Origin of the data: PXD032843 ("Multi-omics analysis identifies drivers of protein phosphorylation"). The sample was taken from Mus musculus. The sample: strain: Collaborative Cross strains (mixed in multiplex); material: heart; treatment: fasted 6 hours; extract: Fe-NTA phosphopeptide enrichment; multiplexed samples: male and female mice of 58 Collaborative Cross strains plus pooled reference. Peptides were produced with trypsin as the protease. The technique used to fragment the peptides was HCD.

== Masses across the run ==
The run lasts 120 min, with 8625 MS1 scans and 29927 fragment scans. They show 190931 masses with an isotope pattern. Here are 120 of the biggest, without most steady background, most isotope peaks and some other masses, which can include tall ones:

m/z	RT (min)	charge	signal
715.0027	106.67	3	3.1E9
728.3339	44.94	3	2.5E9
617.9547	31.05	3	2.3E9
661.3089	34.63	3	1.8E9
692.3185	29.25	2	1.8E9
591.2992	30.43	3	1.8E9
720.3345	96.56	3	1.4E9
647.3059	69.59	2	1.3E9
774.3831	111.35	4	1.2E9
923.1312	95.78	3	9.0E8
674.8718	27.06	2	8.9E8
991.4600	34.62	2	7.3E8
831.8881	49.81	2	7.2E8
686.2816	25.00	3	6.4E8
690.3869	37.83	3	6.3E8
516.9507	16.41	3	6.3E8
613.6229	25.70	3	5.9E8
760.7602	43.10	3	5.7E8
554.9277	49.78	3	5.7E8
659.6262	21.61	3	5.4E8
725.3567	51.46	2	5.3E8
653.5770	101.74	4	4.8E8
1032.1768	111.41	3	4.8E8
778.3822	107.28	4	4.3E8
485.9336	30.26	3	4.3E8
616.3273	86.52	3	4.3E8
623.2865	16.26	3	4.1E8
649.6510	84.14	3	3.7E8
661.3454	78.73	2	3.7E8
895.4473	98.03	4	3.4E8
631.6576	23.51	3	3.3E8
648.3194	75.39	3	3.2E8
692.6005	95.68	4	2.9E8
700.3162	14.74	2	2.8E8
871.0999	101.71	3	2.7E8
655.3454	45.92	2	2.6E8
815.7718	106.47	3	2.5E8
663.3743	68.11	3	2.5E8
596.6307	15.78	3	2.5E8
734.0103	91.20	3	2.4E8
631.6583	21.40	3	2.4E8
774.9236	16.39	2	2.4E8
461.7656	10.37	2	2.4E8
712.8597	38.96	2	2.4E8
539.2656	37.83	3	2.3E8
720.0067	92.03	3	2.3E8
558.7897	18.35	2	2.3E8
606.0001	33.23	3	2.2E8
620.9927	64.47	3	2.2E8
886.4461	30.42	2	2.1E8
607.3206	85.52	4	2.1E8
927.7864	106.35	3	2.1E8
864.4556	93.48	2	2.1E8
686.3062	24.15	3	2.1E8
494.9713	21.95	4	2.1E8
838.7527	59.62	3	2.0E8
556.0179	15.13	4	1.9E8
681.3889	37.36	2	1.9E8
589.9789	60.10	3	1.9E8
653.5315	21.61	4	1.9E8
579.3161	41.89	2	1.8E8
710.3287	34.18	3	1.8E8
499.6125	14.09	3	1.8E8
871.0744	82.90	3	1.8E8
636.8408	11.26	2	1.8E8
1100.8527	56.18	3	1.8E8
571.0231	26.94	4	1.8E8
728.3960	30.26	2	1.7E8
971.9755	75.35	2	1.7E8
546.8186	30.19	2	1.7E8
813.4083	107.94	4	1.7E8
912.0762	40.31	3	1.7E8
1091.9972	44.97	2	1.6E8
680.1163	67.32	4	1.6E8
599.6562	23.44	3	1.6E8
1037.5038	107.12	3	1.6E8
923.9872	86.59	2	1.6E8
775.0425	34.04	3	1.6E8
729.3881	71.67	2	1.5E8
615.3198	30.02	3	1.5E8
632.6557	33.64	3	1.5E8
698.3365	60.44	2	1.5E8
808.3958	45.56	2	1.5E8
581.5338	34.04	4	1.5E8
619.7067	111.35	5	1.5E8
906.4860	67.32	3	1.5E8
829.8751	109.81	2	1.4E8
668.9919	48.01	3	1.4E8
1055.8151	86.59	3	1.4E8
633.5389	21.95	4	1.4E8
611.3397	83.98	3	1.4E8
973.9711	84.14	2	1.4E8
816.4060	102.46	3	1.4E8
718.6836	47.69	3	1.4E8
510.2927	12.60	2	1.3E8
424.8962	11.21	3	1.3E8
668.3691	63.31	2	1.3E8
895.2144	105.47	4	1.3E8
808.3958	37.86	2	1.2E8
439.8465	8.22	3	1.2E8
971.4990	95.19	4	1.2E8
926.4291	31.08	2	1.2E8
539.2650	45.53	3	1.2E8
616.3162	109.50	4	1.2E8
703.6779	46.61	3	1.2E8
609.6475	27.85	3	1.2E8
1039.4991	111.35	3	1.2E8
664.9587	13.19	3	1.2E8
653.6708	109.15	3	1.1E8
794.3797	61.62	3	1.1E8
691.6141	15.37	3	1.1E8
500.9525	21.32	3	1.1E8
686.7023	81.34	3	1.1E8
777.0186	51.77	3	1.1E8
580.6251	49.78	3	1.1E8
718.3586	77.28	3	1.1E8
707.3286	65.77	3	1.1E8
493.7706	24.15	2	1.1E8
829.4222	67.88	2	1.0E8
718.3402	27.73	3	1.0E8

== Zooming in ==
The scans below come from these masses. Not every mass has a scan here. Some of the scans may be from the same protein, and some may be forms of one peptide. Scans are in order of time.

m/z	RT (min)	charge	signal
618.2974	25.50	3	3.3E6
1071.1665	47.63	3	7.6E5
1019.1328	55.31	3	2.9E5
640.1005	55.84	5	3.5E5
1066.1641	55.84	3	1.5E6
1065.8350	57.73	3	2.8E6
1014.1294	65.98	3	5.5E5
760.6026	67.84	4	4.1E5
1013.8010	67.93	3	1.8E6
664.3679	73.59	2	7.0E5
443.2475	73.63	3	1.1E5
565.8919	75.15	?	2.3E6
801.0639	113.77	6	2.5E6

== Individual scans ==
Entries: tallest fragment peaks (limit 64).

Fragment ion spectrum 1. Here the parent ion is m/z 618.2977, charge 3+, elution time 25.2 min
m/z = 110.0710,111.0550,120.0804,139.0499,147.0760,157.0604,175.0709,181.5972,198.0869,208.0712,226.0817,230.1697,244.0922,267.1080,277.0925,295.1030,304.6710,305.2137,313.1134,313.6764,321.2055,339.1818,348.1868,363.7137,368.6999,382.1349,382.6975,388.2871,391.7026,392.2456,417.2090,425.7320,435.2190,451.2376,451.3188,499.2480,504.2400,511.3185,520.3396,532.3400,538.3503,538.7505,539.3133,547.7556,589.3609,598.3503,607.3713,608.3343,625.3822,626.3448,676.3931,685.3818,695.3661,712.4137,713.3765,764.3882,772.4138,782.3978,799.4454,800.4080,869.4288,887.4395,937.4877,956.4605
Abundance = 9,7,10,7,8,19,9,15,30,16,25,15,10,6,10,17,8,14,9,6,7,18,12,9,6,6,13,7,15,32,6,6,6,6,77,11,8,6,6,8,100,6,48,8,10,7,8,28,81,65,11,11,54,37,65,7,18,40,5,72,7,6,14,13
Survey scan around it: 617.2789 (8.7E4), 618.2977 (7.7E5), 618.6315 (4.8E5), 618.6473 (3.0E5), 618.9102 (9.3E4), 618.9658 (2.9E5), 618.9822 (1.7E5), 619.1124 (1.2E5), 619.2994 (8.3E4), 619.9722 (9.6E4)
Labelled peaks: 451.3188 (y1 +K[TMTpro]); 538.3503 (y2 +S); 625.3822 (y3 +S); 712.4137 (y4 +S); 799.4454 (y5 +S); 392.2456 (b1 +[TMTpro]-S); 539.3133 (b2 +F); 626.3448 (b3 +S); 713.3765 (b4 +S); 800.4080 (b5 +S); 887.4395 (b6 +S); 520.3396 (y2-H2O); 607.3713 (y3-H2O); 608.3343 (b3-H2O); 695.3661 (b4-H2O); 782.3978 (b5-H2O); 869.4288 (b6-H2O); 956.4605 (b7-H3PO4); 511.3185 (a2); 598.3503 (a3); 685.3818 (a4); 772.4138 (a5); 147.0760 (internal SS-CO); 157.0604 (internal SS-H2O); 175.0709 (internal SS); 120.0804 (imm F); 305.2137 (intact tag)
Suggested sequence: [TMTpro]-SFSSSSS[Phospho]SSSSK[TMTpro] (confidence 0.65); alternatively [TMTpro]-SFSSSS[Phospho]SSSSSK[TMTpro] (confidence 0.10); alternatively [TMTpro]-SFSSS[Phospho]SSSSSSK[TMTpro] (confidence 0.10)
The peaks do not settle the modification site.

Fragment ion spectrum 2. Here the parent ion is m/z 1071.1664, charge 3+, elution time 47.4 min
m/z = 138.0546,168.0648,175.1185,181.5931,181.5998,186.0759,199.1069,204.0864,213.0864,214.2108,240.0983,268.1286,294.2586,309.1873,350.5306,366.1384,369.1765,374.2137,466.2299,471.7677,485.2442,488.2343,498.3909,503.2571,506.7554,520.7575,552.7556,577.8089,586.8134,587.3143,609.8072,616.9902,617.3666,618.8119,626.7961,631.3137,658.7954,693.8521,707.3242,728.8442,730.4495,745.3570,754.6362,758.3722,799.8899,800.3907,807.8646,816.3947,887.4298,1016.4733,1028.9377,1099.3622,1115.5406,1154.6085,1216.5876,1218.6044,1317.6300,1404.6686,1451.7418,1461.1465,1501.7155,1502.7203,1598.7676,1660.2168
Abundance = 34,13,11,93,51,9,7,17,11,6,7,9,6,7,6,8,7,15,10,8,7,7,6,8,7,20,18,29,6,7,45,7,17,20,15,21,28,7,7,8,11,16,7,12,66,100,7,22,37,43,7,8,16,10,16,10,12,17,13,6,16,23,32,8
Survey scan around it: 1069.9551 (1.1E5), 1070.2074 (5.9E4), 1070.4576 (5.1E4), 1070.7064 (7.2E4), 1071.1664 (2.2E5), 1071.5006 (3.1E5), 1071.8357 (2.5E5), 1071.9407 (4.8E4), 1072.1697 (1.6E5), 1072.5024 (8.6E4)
Labelled peaks: 175.1185 (y1 +R); 374.2137 (y3 +QA); 503.2571 (y4 +E); 631.3137 (y6 +GA); 745.3570 (y7 +N); 816.3947 (y8 +A); 887.4298 (y9 +A); 1016.4733 (y10 +E); 1115.5406 (y11 +V); 1216.5876 (y12 +T); 1317.6300 (y13 +T); 1404.6686 (y14 +S); 1501.7155 (y15 +P); 1598.7676 (y16 +P); 799.8899 (y16^2+); 488.2343 (b5^2+); 552.7556 (b6^2+ +E); 658.7954 (b8^2+ +PD); 707.3242 (b9^2+ +P); 485.2442 (y4-H2O); 617.3666 (b3-H3PO4); 309.1873 (b3-H3PO4^2+); 730.4495 (b4-H3PO4); 1218.6044 (b8-H3PO4); 609.8072 (b8-H3PO4^2+); 693.8521 (b10-H3PO4^2+); 758.3722 (b11-H3PO4^2+); 213.0864 (internal PD); 800.3907 (y16^2+ 13C); 1502.7203 (y15 13C)
Suggested sequence: [TMTpro]-RSS[Phospho]LM[Oxidation]EPDPAEPPSTTVEAANGAEQAR (confidence 0.55); alternatively [TMTpro]-RS[Phospho]SLM[Oxidation]EPDPAEPPSTTVEAANGAEQAR (confidence 0.40)
The peaks do not settle the modification site.

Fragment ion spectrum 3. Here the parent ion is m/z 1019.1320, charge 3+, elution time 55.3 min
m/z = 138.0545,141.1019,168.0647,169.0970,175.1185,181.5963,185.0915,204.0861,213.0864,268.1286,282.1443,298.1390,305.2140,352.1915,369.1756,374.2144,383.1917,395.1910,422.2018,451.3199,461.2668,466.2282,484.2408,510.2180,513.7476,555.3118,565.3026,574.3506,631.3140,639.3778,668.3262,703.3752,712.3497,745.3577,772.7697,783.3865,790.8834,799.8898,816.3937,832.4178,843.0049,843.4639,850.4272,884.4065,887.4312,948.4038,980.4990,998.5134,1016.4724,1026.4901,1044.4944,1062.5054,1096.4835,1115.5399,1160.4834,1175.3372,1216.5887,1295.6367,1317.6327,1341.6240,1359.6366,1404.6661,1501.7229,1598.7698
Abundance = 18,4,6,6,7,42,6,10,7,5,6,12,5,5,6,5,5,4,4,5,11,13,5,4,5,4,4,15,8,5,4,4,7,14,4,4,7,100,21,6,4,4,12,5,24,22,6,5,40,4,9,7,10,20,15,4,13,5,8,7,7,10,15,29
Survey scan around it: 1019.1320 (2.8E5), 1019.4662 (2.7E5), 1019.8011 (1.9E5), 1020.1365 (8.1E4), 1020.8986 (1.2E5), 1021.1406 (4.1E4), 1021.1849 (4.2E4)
Labelled peaks: 175.1185 (y1 +R); 374.2144 (y3 +QA); 631.3140 (y6 +GAE); 745.3577 (y7 +N); 816.3937 (y8 +A); 887.4312 (y9 +A); 1016.4724 (y10 +E); 1115.5399 (y11 +V); 1216.5887 (y12 +T); 1317.6327 (y13 +T); 1404.6661 (y14 +S); 1501.7229 (y15 +P); 1598.7698 (y16 +P); 799.8898 (y16^2+); 948.4038 (b5); 1160.4834 (b7 +PD); 790.8834 (y16-H2O^2+); 461.2668 (b2-H3PO4); 574.3506 (b3-H3PO4); 850.4272 (b5-H3PO4); 884.4065 (b5-CH4SO); 1062.5054 (b7-H3PO4); 1096.4835 (b7-CH4SO); 1359.6366 (b10-H3PO4); 141.1019 (internal PA-CO); 169.0970 (internal PA); 185.0915 (internal PS); 213.0864 (internal PD); 282.1443 (internal PPS); 298.1390 (internal PAE); 383.1917 (internal PPST); 395.1910 (internal PAEP); 484.2408 (internal PPSTT); 510.2180 (internal PDPAE); 305.2140 (intact tag)
Suggested sequence: [TMTpro]-SS[Phospho]LM[Oxidation]EPDPAEPPSTTVEAANGAEQAR (confidence 0.65); alternatively [TMTpro]-S[Phospho]SLM[Oxidation]EPDPAEPPSTTVEAANGAEQAR (confidence 0.30)
The peaks do not settle the modification site.

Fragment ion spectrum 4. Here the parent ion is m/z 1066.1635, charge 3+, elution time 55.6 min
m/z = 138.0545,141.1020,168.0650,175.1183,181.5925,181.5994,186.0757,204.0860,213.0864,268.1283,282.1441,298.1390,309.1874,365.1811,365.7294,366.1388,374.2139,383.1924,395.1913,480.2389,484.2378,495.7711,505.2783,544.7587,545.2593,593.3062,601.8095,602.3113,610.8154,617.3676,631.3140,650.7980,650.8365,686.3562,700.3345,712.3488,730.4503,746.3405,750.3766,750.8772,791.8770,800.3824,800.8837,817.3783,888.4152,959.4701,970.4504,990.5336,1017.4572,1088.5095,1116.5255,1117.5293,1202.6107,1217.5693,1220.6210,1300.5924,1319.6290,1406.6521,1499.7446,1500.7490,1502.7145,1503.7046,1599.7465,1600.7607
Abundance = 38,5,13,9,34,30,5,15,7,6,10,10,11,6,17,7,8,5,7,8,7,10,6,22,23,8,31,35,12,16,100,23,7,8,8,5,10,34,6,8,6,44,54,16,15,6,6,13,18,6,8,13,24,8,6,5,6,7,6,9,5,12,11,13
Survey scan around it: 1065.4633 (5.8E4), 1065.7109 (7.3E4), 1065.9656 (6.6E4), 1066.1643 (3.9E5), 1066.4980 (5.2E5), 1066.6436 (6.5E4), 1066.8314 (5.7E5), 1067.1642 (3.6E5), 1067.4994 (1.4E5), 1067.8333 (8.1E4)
Labelled peaks: 175.1183 (y1 +R); 374.2139 (y3 +QA); 631.3140 (y6 +GAE); 746.3405 (y7 +N[Deamidated]); 817.3783 (y8 +A); 888.4152 (y9 +A); 1017.4572 (y10 +E); 1116.5255 (y11 +V); 1217.5693 (y12 +T); 1502.7145 (y15 +PST); 1599.7465 (y16 +P); 800.3824 (y16^2+); 959.4701 (b5); 480.2389 (b5^2+); 1088.5095 (b6 +E); 544.7587 (b6^2+); 1300.5924 (b8 +PD); 650.7980 (b8^2+); 617.3676 (b3-H3PO4); 309.1874 (b3-H3PO4^2+); 730.4503 (b4-H3PO4); 365.7294 (b4-H3PO4^2+); 990.5336 (b6-H3PO4); 495.7711 (b6-H3PO4^2+); 1202.6107 (b8-H3PO4); 601.8095 (b8-H3PO4^2+); 1499.7446 (b11-H3PO4); 750.3766 (b11-H3PO4^2+); 213.0864 (internal PD); 282.1441 (internal PPS); 298.1390 (internal PAE); 383.1924 (internal PPST); 395.1913 (internal PAEP); 484.2378 (internal PPSTT); 545.2593 (b6^2+ 13C); 602.3113 (b8-H3PO4^2+ 13C); 750.8772 (b11-H3PO4^2+ 13C); 800.8837 (y16^2+ 13C); 1500.7490 (b11-H3PO4 13C); 1600.7607 (y16 13C)
Suggested sequence: [TMTpro]-RSS[Phospho]LMEPDPAEPPSTTVEAAN[Deamidated]GAEQAR (confidence 0.90)

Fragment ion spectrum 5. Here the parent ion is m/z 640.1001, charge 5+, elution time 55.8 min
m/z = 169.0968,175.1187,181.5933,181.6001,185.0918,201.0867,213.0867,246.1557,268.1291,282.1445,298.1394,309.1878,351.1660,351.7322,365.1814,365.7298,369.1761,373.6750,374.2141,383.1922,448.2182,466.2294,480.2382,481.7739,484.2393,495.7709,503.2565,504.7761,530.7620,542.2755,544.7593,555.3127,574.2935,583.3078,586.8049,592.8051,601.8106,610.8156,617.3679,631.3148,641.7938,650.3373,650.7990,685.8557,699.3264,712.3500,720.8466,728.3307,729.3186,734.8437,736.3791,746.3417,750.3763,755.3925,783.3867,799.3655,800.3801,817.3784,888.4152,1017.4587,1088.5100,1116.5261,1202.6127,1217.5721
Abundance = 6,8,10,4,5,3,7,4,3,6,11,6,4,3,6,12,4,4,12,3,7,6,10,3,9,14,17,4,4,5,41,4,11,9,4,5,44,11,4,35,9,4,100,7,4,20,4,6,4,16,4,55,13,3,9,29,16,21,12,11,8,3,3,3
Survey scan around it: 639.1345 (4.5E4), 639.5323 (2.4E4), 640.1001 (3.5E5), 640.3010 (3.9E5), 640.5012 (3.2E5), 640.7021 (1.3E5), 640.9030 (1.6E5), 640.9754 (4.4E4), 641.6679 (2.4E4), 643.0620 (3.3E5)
Same neutral mass as scan 4, at another charge and at about the same time. A modification may sit on another residue here, which would move the fragments between the two sites. Recurring here: scan 4's y6, y7, y8, y9, y10, y11, y12 and y16^2+.
Labelled peaks: 175.1187 (y1 +R); 246.1557 (y2 +A); 374.2141 (y3 +Q); 503.2565 (y4 +E); 574.2935 (y5 +A); 631.3148 (y6 +G); 746.3417 (y7 +N[Deamidated]); 373.6750 (y7^2+); 817.3784 (y8 +A); 888.4152 (y9 +A); 1017.4587 (y10 +E); 1116.5261 (y11 +V); 1217.5721 (y12 +T); 800.3801 (y16^2+); 480.2382 (b5^2+); 1088.5100 (b6 +E); 544.7593 (b6^2+); 650.7990 (b8^2+ +PD); 699.3264 (b9^2+ +P); 734.8437 (b10^2+ +A); 799.3655 (b11^2+ +E); 728.3307 (y7-H2O); 729.3186 (y7-NH3); 617.3679 (b3-H3PO4); 309.1878 (b3-H3PO4^2+); 365.7298 (b4-H3PO4^2+); 495.7709 (b6-H3PO4^2+); 1202.6127 (b8-H3PO4); 601.8106 (b8-H3PO4^2+); 641.7938 (b8-H2O^2+); 650.3373 (b9-H3PO4^2+); 685.8557 (b10-H3PO4^2+); 750.3763 (b11-H3PO4^2+); 169.0968 (internal PA); 185.0918 (internal PS); 201.0867 (internal AE); 213.0867 (internal PD); 282.1445 (internal PPS); 298.1394 (internal PAE); 383.1922 (internal PPST); 484.2393 (internal PPSTT); 583.3078 (internal PPSTTV)
Suggested sequence: [TMTpro]-RS[Phospho]SLMEPDPAEPPSTTVEAAN[Deamidated]GAEQAR (confidence 0.90)

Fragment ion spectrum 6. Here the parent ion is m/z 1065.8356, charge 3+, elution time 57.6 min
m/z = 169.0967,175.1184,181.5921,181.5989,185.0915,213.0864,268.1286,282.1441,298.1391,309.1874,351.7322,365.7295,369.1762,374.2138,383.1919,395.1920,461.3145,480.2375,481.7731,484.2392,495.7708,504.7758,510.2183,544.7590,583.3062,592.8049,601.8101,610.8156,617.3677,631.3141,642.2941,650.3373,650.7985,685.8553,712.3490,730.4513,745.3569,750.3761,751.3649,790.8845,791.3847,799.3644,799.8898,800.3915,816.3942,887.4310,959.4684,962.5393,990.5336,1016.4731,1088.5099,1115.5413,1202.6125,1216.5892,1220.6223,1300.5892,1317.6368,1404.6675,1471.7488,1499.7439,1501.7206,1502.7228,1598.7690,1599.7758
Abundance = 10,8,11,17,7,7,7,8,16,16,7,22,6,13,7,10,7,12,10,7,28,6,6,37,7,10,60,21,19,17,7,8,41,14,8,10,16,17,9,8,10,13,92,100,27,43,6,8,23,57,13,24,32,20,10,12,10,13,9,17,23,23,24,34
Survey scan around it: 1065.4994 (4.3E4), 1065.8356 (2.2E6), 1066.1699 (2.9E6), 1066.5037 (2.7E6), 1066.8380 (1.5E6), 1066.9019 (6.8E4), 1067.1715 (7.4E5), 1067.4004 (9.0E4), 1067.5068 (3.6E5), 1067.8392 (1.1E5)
Compared with scan 5, this peptide measures about 0.98 Da lighter. Shared peaks include scan 5's b5^2+, b6, b6^2+, b8^2+, b11^2+, y1, y3 and y6. Moved by the same mass: that scan's y7 to 745.3569, y8 to 816.3942, y9 to 887.4310, y10 to 1016.4731, y11 to 1115.5413.
Labelled peaks: 175.1184 (y1 +R); 374.2138 (y3 +QA); 631.3141 (y6 +GAE); 745.3569 (y7 +N); 816.3942 (y8 +A); 887.4310 (y9 +A); 1016.4731 (y10 +E); 1115.5413 (y11 +V); 1216.5892 (y12 +T); 1317.6368 (y13 +T); 1404.6675 (y14 +S); 1501.7206 (y15 +P); 751.3649 (y15^2+); 1598.7690 (y16 +P); 799.8898 (y16^2+); 461.3145 (b1 +[TMTpro]-R); 959.4684 (b5); 480.2375 (b5^2+); 1088.5099 (b6 +E); 544.7590 (b6^2+); 1300.5892 (b8 +PD); 650.7985 (b8^2+); 799.3644 (b11^2+ +PAE); 790.8845 (y16-H2O^2+); 791.3847 (y16-NH3^2+); 617.3677 (b3-H3PO4); 309.1874 (b3-H3PO4^2+); 730.4513 (b4-H3PO4); 365.7295 (b4-H3PO4^2+); 990.5336 (b6-H3PO4); 495.7708 (b6-H3PO4^2+); 1202.6125 (b8-H3PO4); 601.8101 (b8-H3PO4^2+); 650.3373 (b9-H3PO4^2+); 685.8553 (b10-H3PO4^2+); 1499.7439 (b11-H3PO4); 750.3761 (b11-H3PO4^2+); 169.0967 (internal PA); 185.0915 (internal PS); 213.0864 (internal PD); 282.1441 (internal PPS); 298.1391 (internal PAE); 383.1919 (internal PPST); 395.1920 (internal PAEP); 484.2392 (internal PPSTT); 510.2183 (internal PDPAE); 583.3062 (internal PPSTTV); 800.3915 (y16^2+ 13C); 1502.7228 (y15 13C); 1599.7758 (y16 13C)
Suggested sequence: [TMTpro]-RSS[Phospho]LMEPDPAEPPSTTVEAANGAEQAR (confidence 0.65); alternatively [TMTpro]-RS[Phospho]SLMEPDPAEPPSTTVEAANGAEQAR (confidence 0.35)
The peaks do not settle the modification site.

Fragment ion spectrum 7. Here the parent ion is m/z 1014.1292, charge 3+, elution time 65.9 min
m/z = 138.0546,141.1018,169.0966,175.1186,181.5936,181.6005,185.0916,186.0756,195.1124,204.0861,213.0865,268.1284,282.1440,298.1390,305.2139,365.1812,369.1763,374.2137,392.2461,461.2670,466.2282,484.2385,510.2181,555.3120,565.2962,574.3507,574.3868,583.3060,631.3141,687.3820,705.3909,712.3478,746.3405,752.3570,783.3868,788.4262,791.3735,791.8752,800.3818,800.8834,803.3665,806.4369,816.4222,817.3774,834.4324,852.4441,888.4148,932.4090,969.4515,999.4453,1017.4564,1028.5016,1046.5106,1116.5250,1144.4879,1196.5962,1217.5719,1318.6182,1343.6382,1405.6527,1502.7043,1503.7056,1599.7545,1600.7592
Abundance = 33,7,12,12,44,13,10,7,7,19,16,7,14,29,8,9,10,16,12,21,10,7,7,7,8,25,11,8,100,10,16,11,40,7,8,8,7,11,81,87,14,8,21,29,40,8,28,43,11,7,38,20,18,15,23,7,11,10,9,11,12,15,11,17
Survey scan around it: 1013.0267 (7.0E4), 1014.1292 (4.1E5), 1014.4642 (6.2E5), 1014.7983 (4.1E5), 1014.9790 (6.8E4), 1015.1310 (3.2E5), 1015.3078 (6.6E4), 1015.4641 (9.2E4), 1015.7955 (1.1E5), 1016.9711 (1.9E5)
Against scan 5, the neutral mass is about 156.10 Da lighter. Shared peaks include that scan's y6, y7, y8, y9, y10, y11, y12 and y16^2+. Shifted by that mass: scan 5's b6 to 932.4090 (b5 here).
Labelled peaks: 175.1186 (y1 +R); 374.2137 (y3 +QA); 631.3141 (y6 +GAE); 746.3405 (y7 +N[Deamidated]); 817.3774 (y8 +A); 888.4148 (y9 +A); 1017.4564 (y10 +E); 1116.5250 (y11 +V); 1217.5719 (y12 +T); 1318.6182 (y13 +T); 1405.6527 (y14 +S); 1502.7043 (y15 +P); 1599.7545 (y16 +P); 800.3818 (y16^2+); 392.2461 (b1 +[TMTpro]-S); 803.3665 (b4 +S[Phospho]LM); 932.4090 (b5 +E); 1144.4879 (b7 +PD); 999.4453 (y10-H2O); 791.3735 (y16-H2O^2+); 791.8752 (y16-NH3^2+); 461.2670 (b2-H3PO4); 574.3507 (b3-H3PO4); 705.3909 (b4-H3PO4); 834.4324 (b5-H3PO4); 1046.5106 (b7-H3PO4); 1343.6382 (b10-H3PO4); 141.1018 (internal PA-CO); 169.0966 (internal PA); 185.0916 (internal PS); 195.1124 (internal PP); 213.0865 (internal PD); 282.1440 (internal PPS); 298.1390 (internal PAE); 484.2385 (internal PPSTT); 510.2181 (internal PDPAE); 583.3060 (internal PPSTTV); 305.2139 (intact tag); 800.8834 (y16^2+ 13C); 1503.7056 (y15 13C); 1600.7592 (y16 13C)
Suggested sequence: [TMTpro]-SS[Phospho]LMEPDPAEPPSTTVEAAN[Deamidated]GAEQAR (confidence 0.90)

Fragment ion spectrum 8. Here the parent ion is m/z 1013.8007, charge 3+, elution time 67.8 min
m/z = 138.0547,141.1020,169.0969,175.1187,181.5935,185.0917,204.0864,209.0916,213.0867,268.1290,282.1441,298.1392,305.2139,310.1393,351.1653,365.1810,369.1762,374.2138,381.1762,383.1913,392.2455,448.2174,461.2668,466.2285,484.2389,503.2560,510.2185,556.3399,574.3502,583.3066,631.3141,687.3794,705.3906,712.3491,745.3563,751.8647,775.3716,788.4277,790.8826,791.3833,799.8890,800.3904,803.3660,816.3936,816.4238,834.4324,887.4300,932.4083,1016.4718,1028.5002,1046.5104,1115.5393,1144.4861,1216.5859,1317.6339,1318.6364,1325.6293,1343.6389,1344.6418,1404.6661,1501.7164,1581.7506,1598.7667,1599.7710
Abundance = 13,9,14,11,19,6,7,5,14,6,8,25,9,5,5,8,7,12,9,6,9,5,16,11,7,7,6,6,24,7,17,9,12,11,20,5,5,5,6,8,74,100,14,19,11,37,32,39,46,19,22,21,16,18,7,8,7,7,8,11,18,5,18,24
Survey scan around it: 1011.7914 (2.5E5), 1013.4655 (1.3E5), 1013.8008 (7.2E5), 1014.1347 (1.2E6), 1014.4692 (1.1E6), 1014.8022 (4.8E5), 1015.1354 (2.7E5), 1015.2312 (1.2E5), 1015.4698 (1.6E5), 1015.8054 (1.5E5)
Relative to scan 7, this peptide measures about 0.99 Da lighter. The peaks in common include scan 7's b1, b4, b5, b7, y1, y3 and y6. Moved by the same mass: that scan's y7 to 745.3563, y8 to 816.3936, y9 to 887.4300, y10 to 1016.4718, y11 to 1115.5393.
Labelled peaks: 175.1187 (y1 +R); 374.2138 (y3 +QA); 503.2560 (y4 +E); 631.3141 (y6 +GA); 745.3563 (y7 +N); 816.3936 (y8 +A); 887.4300 (y9 +A); 1016.4718 (y10 +E); 1115.5393 (y11 +V); 1216.5859 (y12 +T); 1317.6339 (y13 +T); 1404.6661 (y14 +S); 1501.7164 (y15 +P); 1598.7667 (y16 +P); 799.8890 (y16^2+); 392.2455 (b1 +[TMTpro]-S); 803.3660 (b4 +S[Phospho]LM); 932.4083 (b5 +E); 1144.4861 (b7 +PD); 1581.7506 (y16-NH3); 790.8826 (y16-H2O^2+); 791.3833 (y16-NH3^2+); 461.2668 (b2-H3PO4); 574.3502 (b3-H3PO4); 705.3906 (b4-H3PO4); 834.4324 (b5-H3PO4); 1046.5104 (b7-H3PO4); 1343.6389 (b10-H3PO4); 775.3716 (a4); 141.1020 (internal PA-CO); 169.0969 (internal PA); 185.0917 (internal PS); 213.0867 (internal PD); 282.1441 (internal PPS); 298.1392 (internal PAE); 310.1393 (internal PDP); 381.1762 (internal PDPA); 383.1913 (internal PPST); 484.2389 (internal PPSTT); 510.2185 (internal PDPAE); 583.3066 (internal PPSTTV); 305.2139 (intact tag); 800.3904 (y16^2+ 13C); 1318.6364 (y13 13C); 1344.6418 (b10-H3PO4 13C); 1599.7710 (y16 13C)
Suggested sequence: [TMTpro]-SS[Phospho]LMEPDPAEPPSTTVEAANGAEQAR (confidence 0.95)

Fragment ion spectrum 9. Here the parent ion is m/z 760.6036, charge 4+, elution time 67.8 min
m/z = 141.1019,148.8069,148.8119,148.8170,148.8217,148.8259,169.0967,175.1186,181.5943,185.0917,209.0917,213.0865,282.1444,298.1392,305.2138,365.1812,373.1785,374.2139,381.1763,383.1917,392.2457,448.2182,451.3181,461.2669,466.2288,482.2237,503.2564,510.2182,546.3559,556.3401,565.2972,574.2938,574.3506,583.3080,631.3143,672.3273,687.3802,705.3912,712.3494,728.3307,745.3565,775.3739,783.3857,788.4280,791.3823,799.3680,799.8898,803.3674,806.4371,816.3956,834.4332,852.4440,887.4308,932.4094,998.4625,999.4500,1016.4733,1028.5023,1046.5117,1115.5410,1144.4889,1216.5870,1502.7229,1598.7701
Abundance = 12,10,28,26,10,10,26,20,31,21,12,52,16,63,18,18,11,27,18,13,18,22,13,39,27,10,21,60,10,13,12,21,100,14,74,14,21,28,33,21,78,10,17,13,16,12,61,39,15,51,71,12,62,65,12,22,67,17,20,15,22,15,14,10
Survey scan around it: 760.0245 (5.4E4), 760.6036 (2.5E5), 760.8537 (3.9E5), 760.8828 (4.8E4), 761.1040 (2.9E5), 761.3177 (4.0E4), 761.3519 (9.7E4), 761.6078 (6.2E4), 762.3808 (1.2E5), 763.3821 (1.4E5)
The same neutral mass as scan 8, in a different charge state and at about the same time. Recurring here: that scan's y7, y8, y9, y10, y11, y12, y16 and y16^2+.
Labelled peaks: 175.1186 (y1 +R); 374.2139 (y3 +QA); 503.2564 (y4 +E); 574.2938 (y5 +A); 631.3143 (y6 +G); 745.3565 (y7 +N); 373.1785 (y7^2+); 816.3956 (y8 +A); 887.4308 (y9 +A); 1016.4733 (y10 +E); 1115.5410 (y11 +V); 1216.5870 (y12 +T); 1598.7701 (y16); 799.8898 (y16^2+); 392.2457 (b1 +[TMTpro]-S); 672.3273 (b3 +S[Phospho]L); 803.3674 (b4 +M); 932.4094 (b5 +E); 1144.4889 (b7 +PD); 728.3307 (y7-NH3); 799.3680 (y8-NH3); 998.4625 (y10-H2O); 999.4500 (y10-NH3); 791.3823 (y16-NH3^2+); 461.2669 (b2-H3PO4); 574.3506 (b3-H3PO4); 705.3912 (b4-H3PO4); 834.4332 (b5-H3PO4); 1046.5117 (b7-H3PO4); 775.3739 (a4); 141.1019 (internal PA-CO); 169.0967 (internal PA); 185.0917 (internal PS); 213.0865 (internal PD); 282.1444 (internal PPS); 298.1392 (internal PAE); 381.1763 (internal PDPA); 383.1917 (internal PPST); 510.2182 (internal PDPAE); 583.3080 (internal PPSTTV); 305.2138 (intact tag)
Suggested sequence: [TMTpro]-SS[Phospho]LMEPDPAEPPSTTVEAANGAEQAR (confidence 0.95)

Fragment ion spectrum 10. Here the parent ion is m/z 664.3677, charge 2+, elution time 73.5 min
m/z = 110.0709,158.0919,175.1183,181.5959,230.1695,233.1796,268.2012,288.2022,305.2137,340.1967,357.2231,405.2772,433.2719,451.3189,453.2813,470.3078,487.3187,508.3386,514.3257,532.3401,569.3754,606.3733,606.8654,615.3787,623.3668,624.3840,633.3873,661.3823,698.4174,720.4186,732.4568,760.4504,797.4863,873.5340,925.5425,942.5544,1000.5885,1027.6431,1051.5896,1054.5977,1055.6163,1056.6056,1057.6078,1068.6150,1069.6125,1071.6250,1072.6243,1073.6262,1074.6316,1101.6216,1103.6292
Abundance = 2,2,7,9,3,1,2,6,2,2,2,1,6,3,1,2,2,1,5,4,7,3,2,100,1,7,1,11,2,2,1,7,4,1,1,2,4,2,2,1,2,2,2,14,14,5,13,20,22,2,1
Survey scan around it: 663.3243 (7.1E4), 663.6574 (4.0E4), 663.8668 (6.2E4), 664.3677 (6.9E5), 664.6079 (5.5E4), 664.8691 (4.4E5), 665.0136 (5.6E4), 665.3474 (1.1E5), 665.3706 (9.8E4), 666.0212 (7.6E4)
Labelled peaks: 175.1183 (y1 +R); 288.2022 (y2 +L); 433.2719 (b1 +[TMTpro]-Q); 532.3401 (b2 +V); 661.3823 (b3 +E); 760.4504 (b4 +V); 873.5340 (b5 +L); 158.0919 (y1-NH3); 357.2231 (y3-H3PO4); 470.3078 (y4-H3PO4); 569.3754 (y5-H3PO4); 698.4174 (y6-H3PO4); 797.4863 (y7-H3PO4); 514.3257 (b2-H2O); 942.5544 (b6-H3PO4); 405.2772 (a1); 633.3873 (a3); 732.4568 (a4); 615.3787 (prec-H3PO4^2+); 305.2137 (intact tag)
Suggested sequence: [TMTpro]-QVEVLS[Phospho]LR (confidence 0.99)

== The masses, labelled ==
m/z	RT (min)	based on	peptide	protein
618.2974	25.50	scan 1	[TMTpro]-SFSSSSS[Phospho]SSSSK[TMTpro] (site uncertain)	Smtn
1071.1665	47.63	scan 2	[TMTpro]-RSS[Phospho]LM[Oxidation]EPDPAEPPSTTVEAANGAEQAR (site uncertain)	Smtn
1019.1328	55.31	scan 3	[TMTpro]-SS[Phospho]LM[Oxidation]EPDPAEPPSTTVEAANGAEQAR (site uncertain)	Smtn
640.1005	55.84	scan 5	[TMTpro]-RS[Phospho]SLMEPDPAEPPSTTVEAAN[Deamidated]GAEQAR	Smtn
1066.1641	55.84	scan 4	[TMTpro]-RSS[Phospho]LMEPDPAEPPSTTVEAAN[Deamidated]GAEQAR	Smtn
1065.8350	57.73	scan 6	[TMTpro]-RSS[Phospho]LMEPDPAEPPSTTVEAANGAEQAR (site uncertain)	Smtn
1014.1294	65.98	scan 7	[TMTpro]-SS[Phospho]LMEPDPAEPPSTTVEAAN[Deamidated]GAEQAR	Smtn
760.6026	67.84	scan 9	[TMTpro]-SS[Phospho]LMEPDPAEPPSTTVEAANGAEQAR	Smtn
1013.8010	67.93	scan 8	[TMTpro]-SS[Phospho]LMEPDPAEPPSTTVEAANGAEQAR	Smtn
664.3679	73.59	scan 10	[TMTpro]-QVEVLS[Phospho]LR	Smtn
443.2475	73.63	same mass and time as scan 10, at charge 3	[TMTpro]-QVEVLS[Phospho]LR	Smtn
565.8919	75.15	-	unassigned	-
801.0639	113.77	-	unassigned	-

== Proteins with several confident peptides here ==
- Scans 1, 2, 3, 4, 5, 6, 7, 8, 9 and 10: 4 peptides of Smoothelin (Smtn, A0AAQ4VMU7). These scans cover residues 75-82, 140-166 and 312-323 of its 522 residues.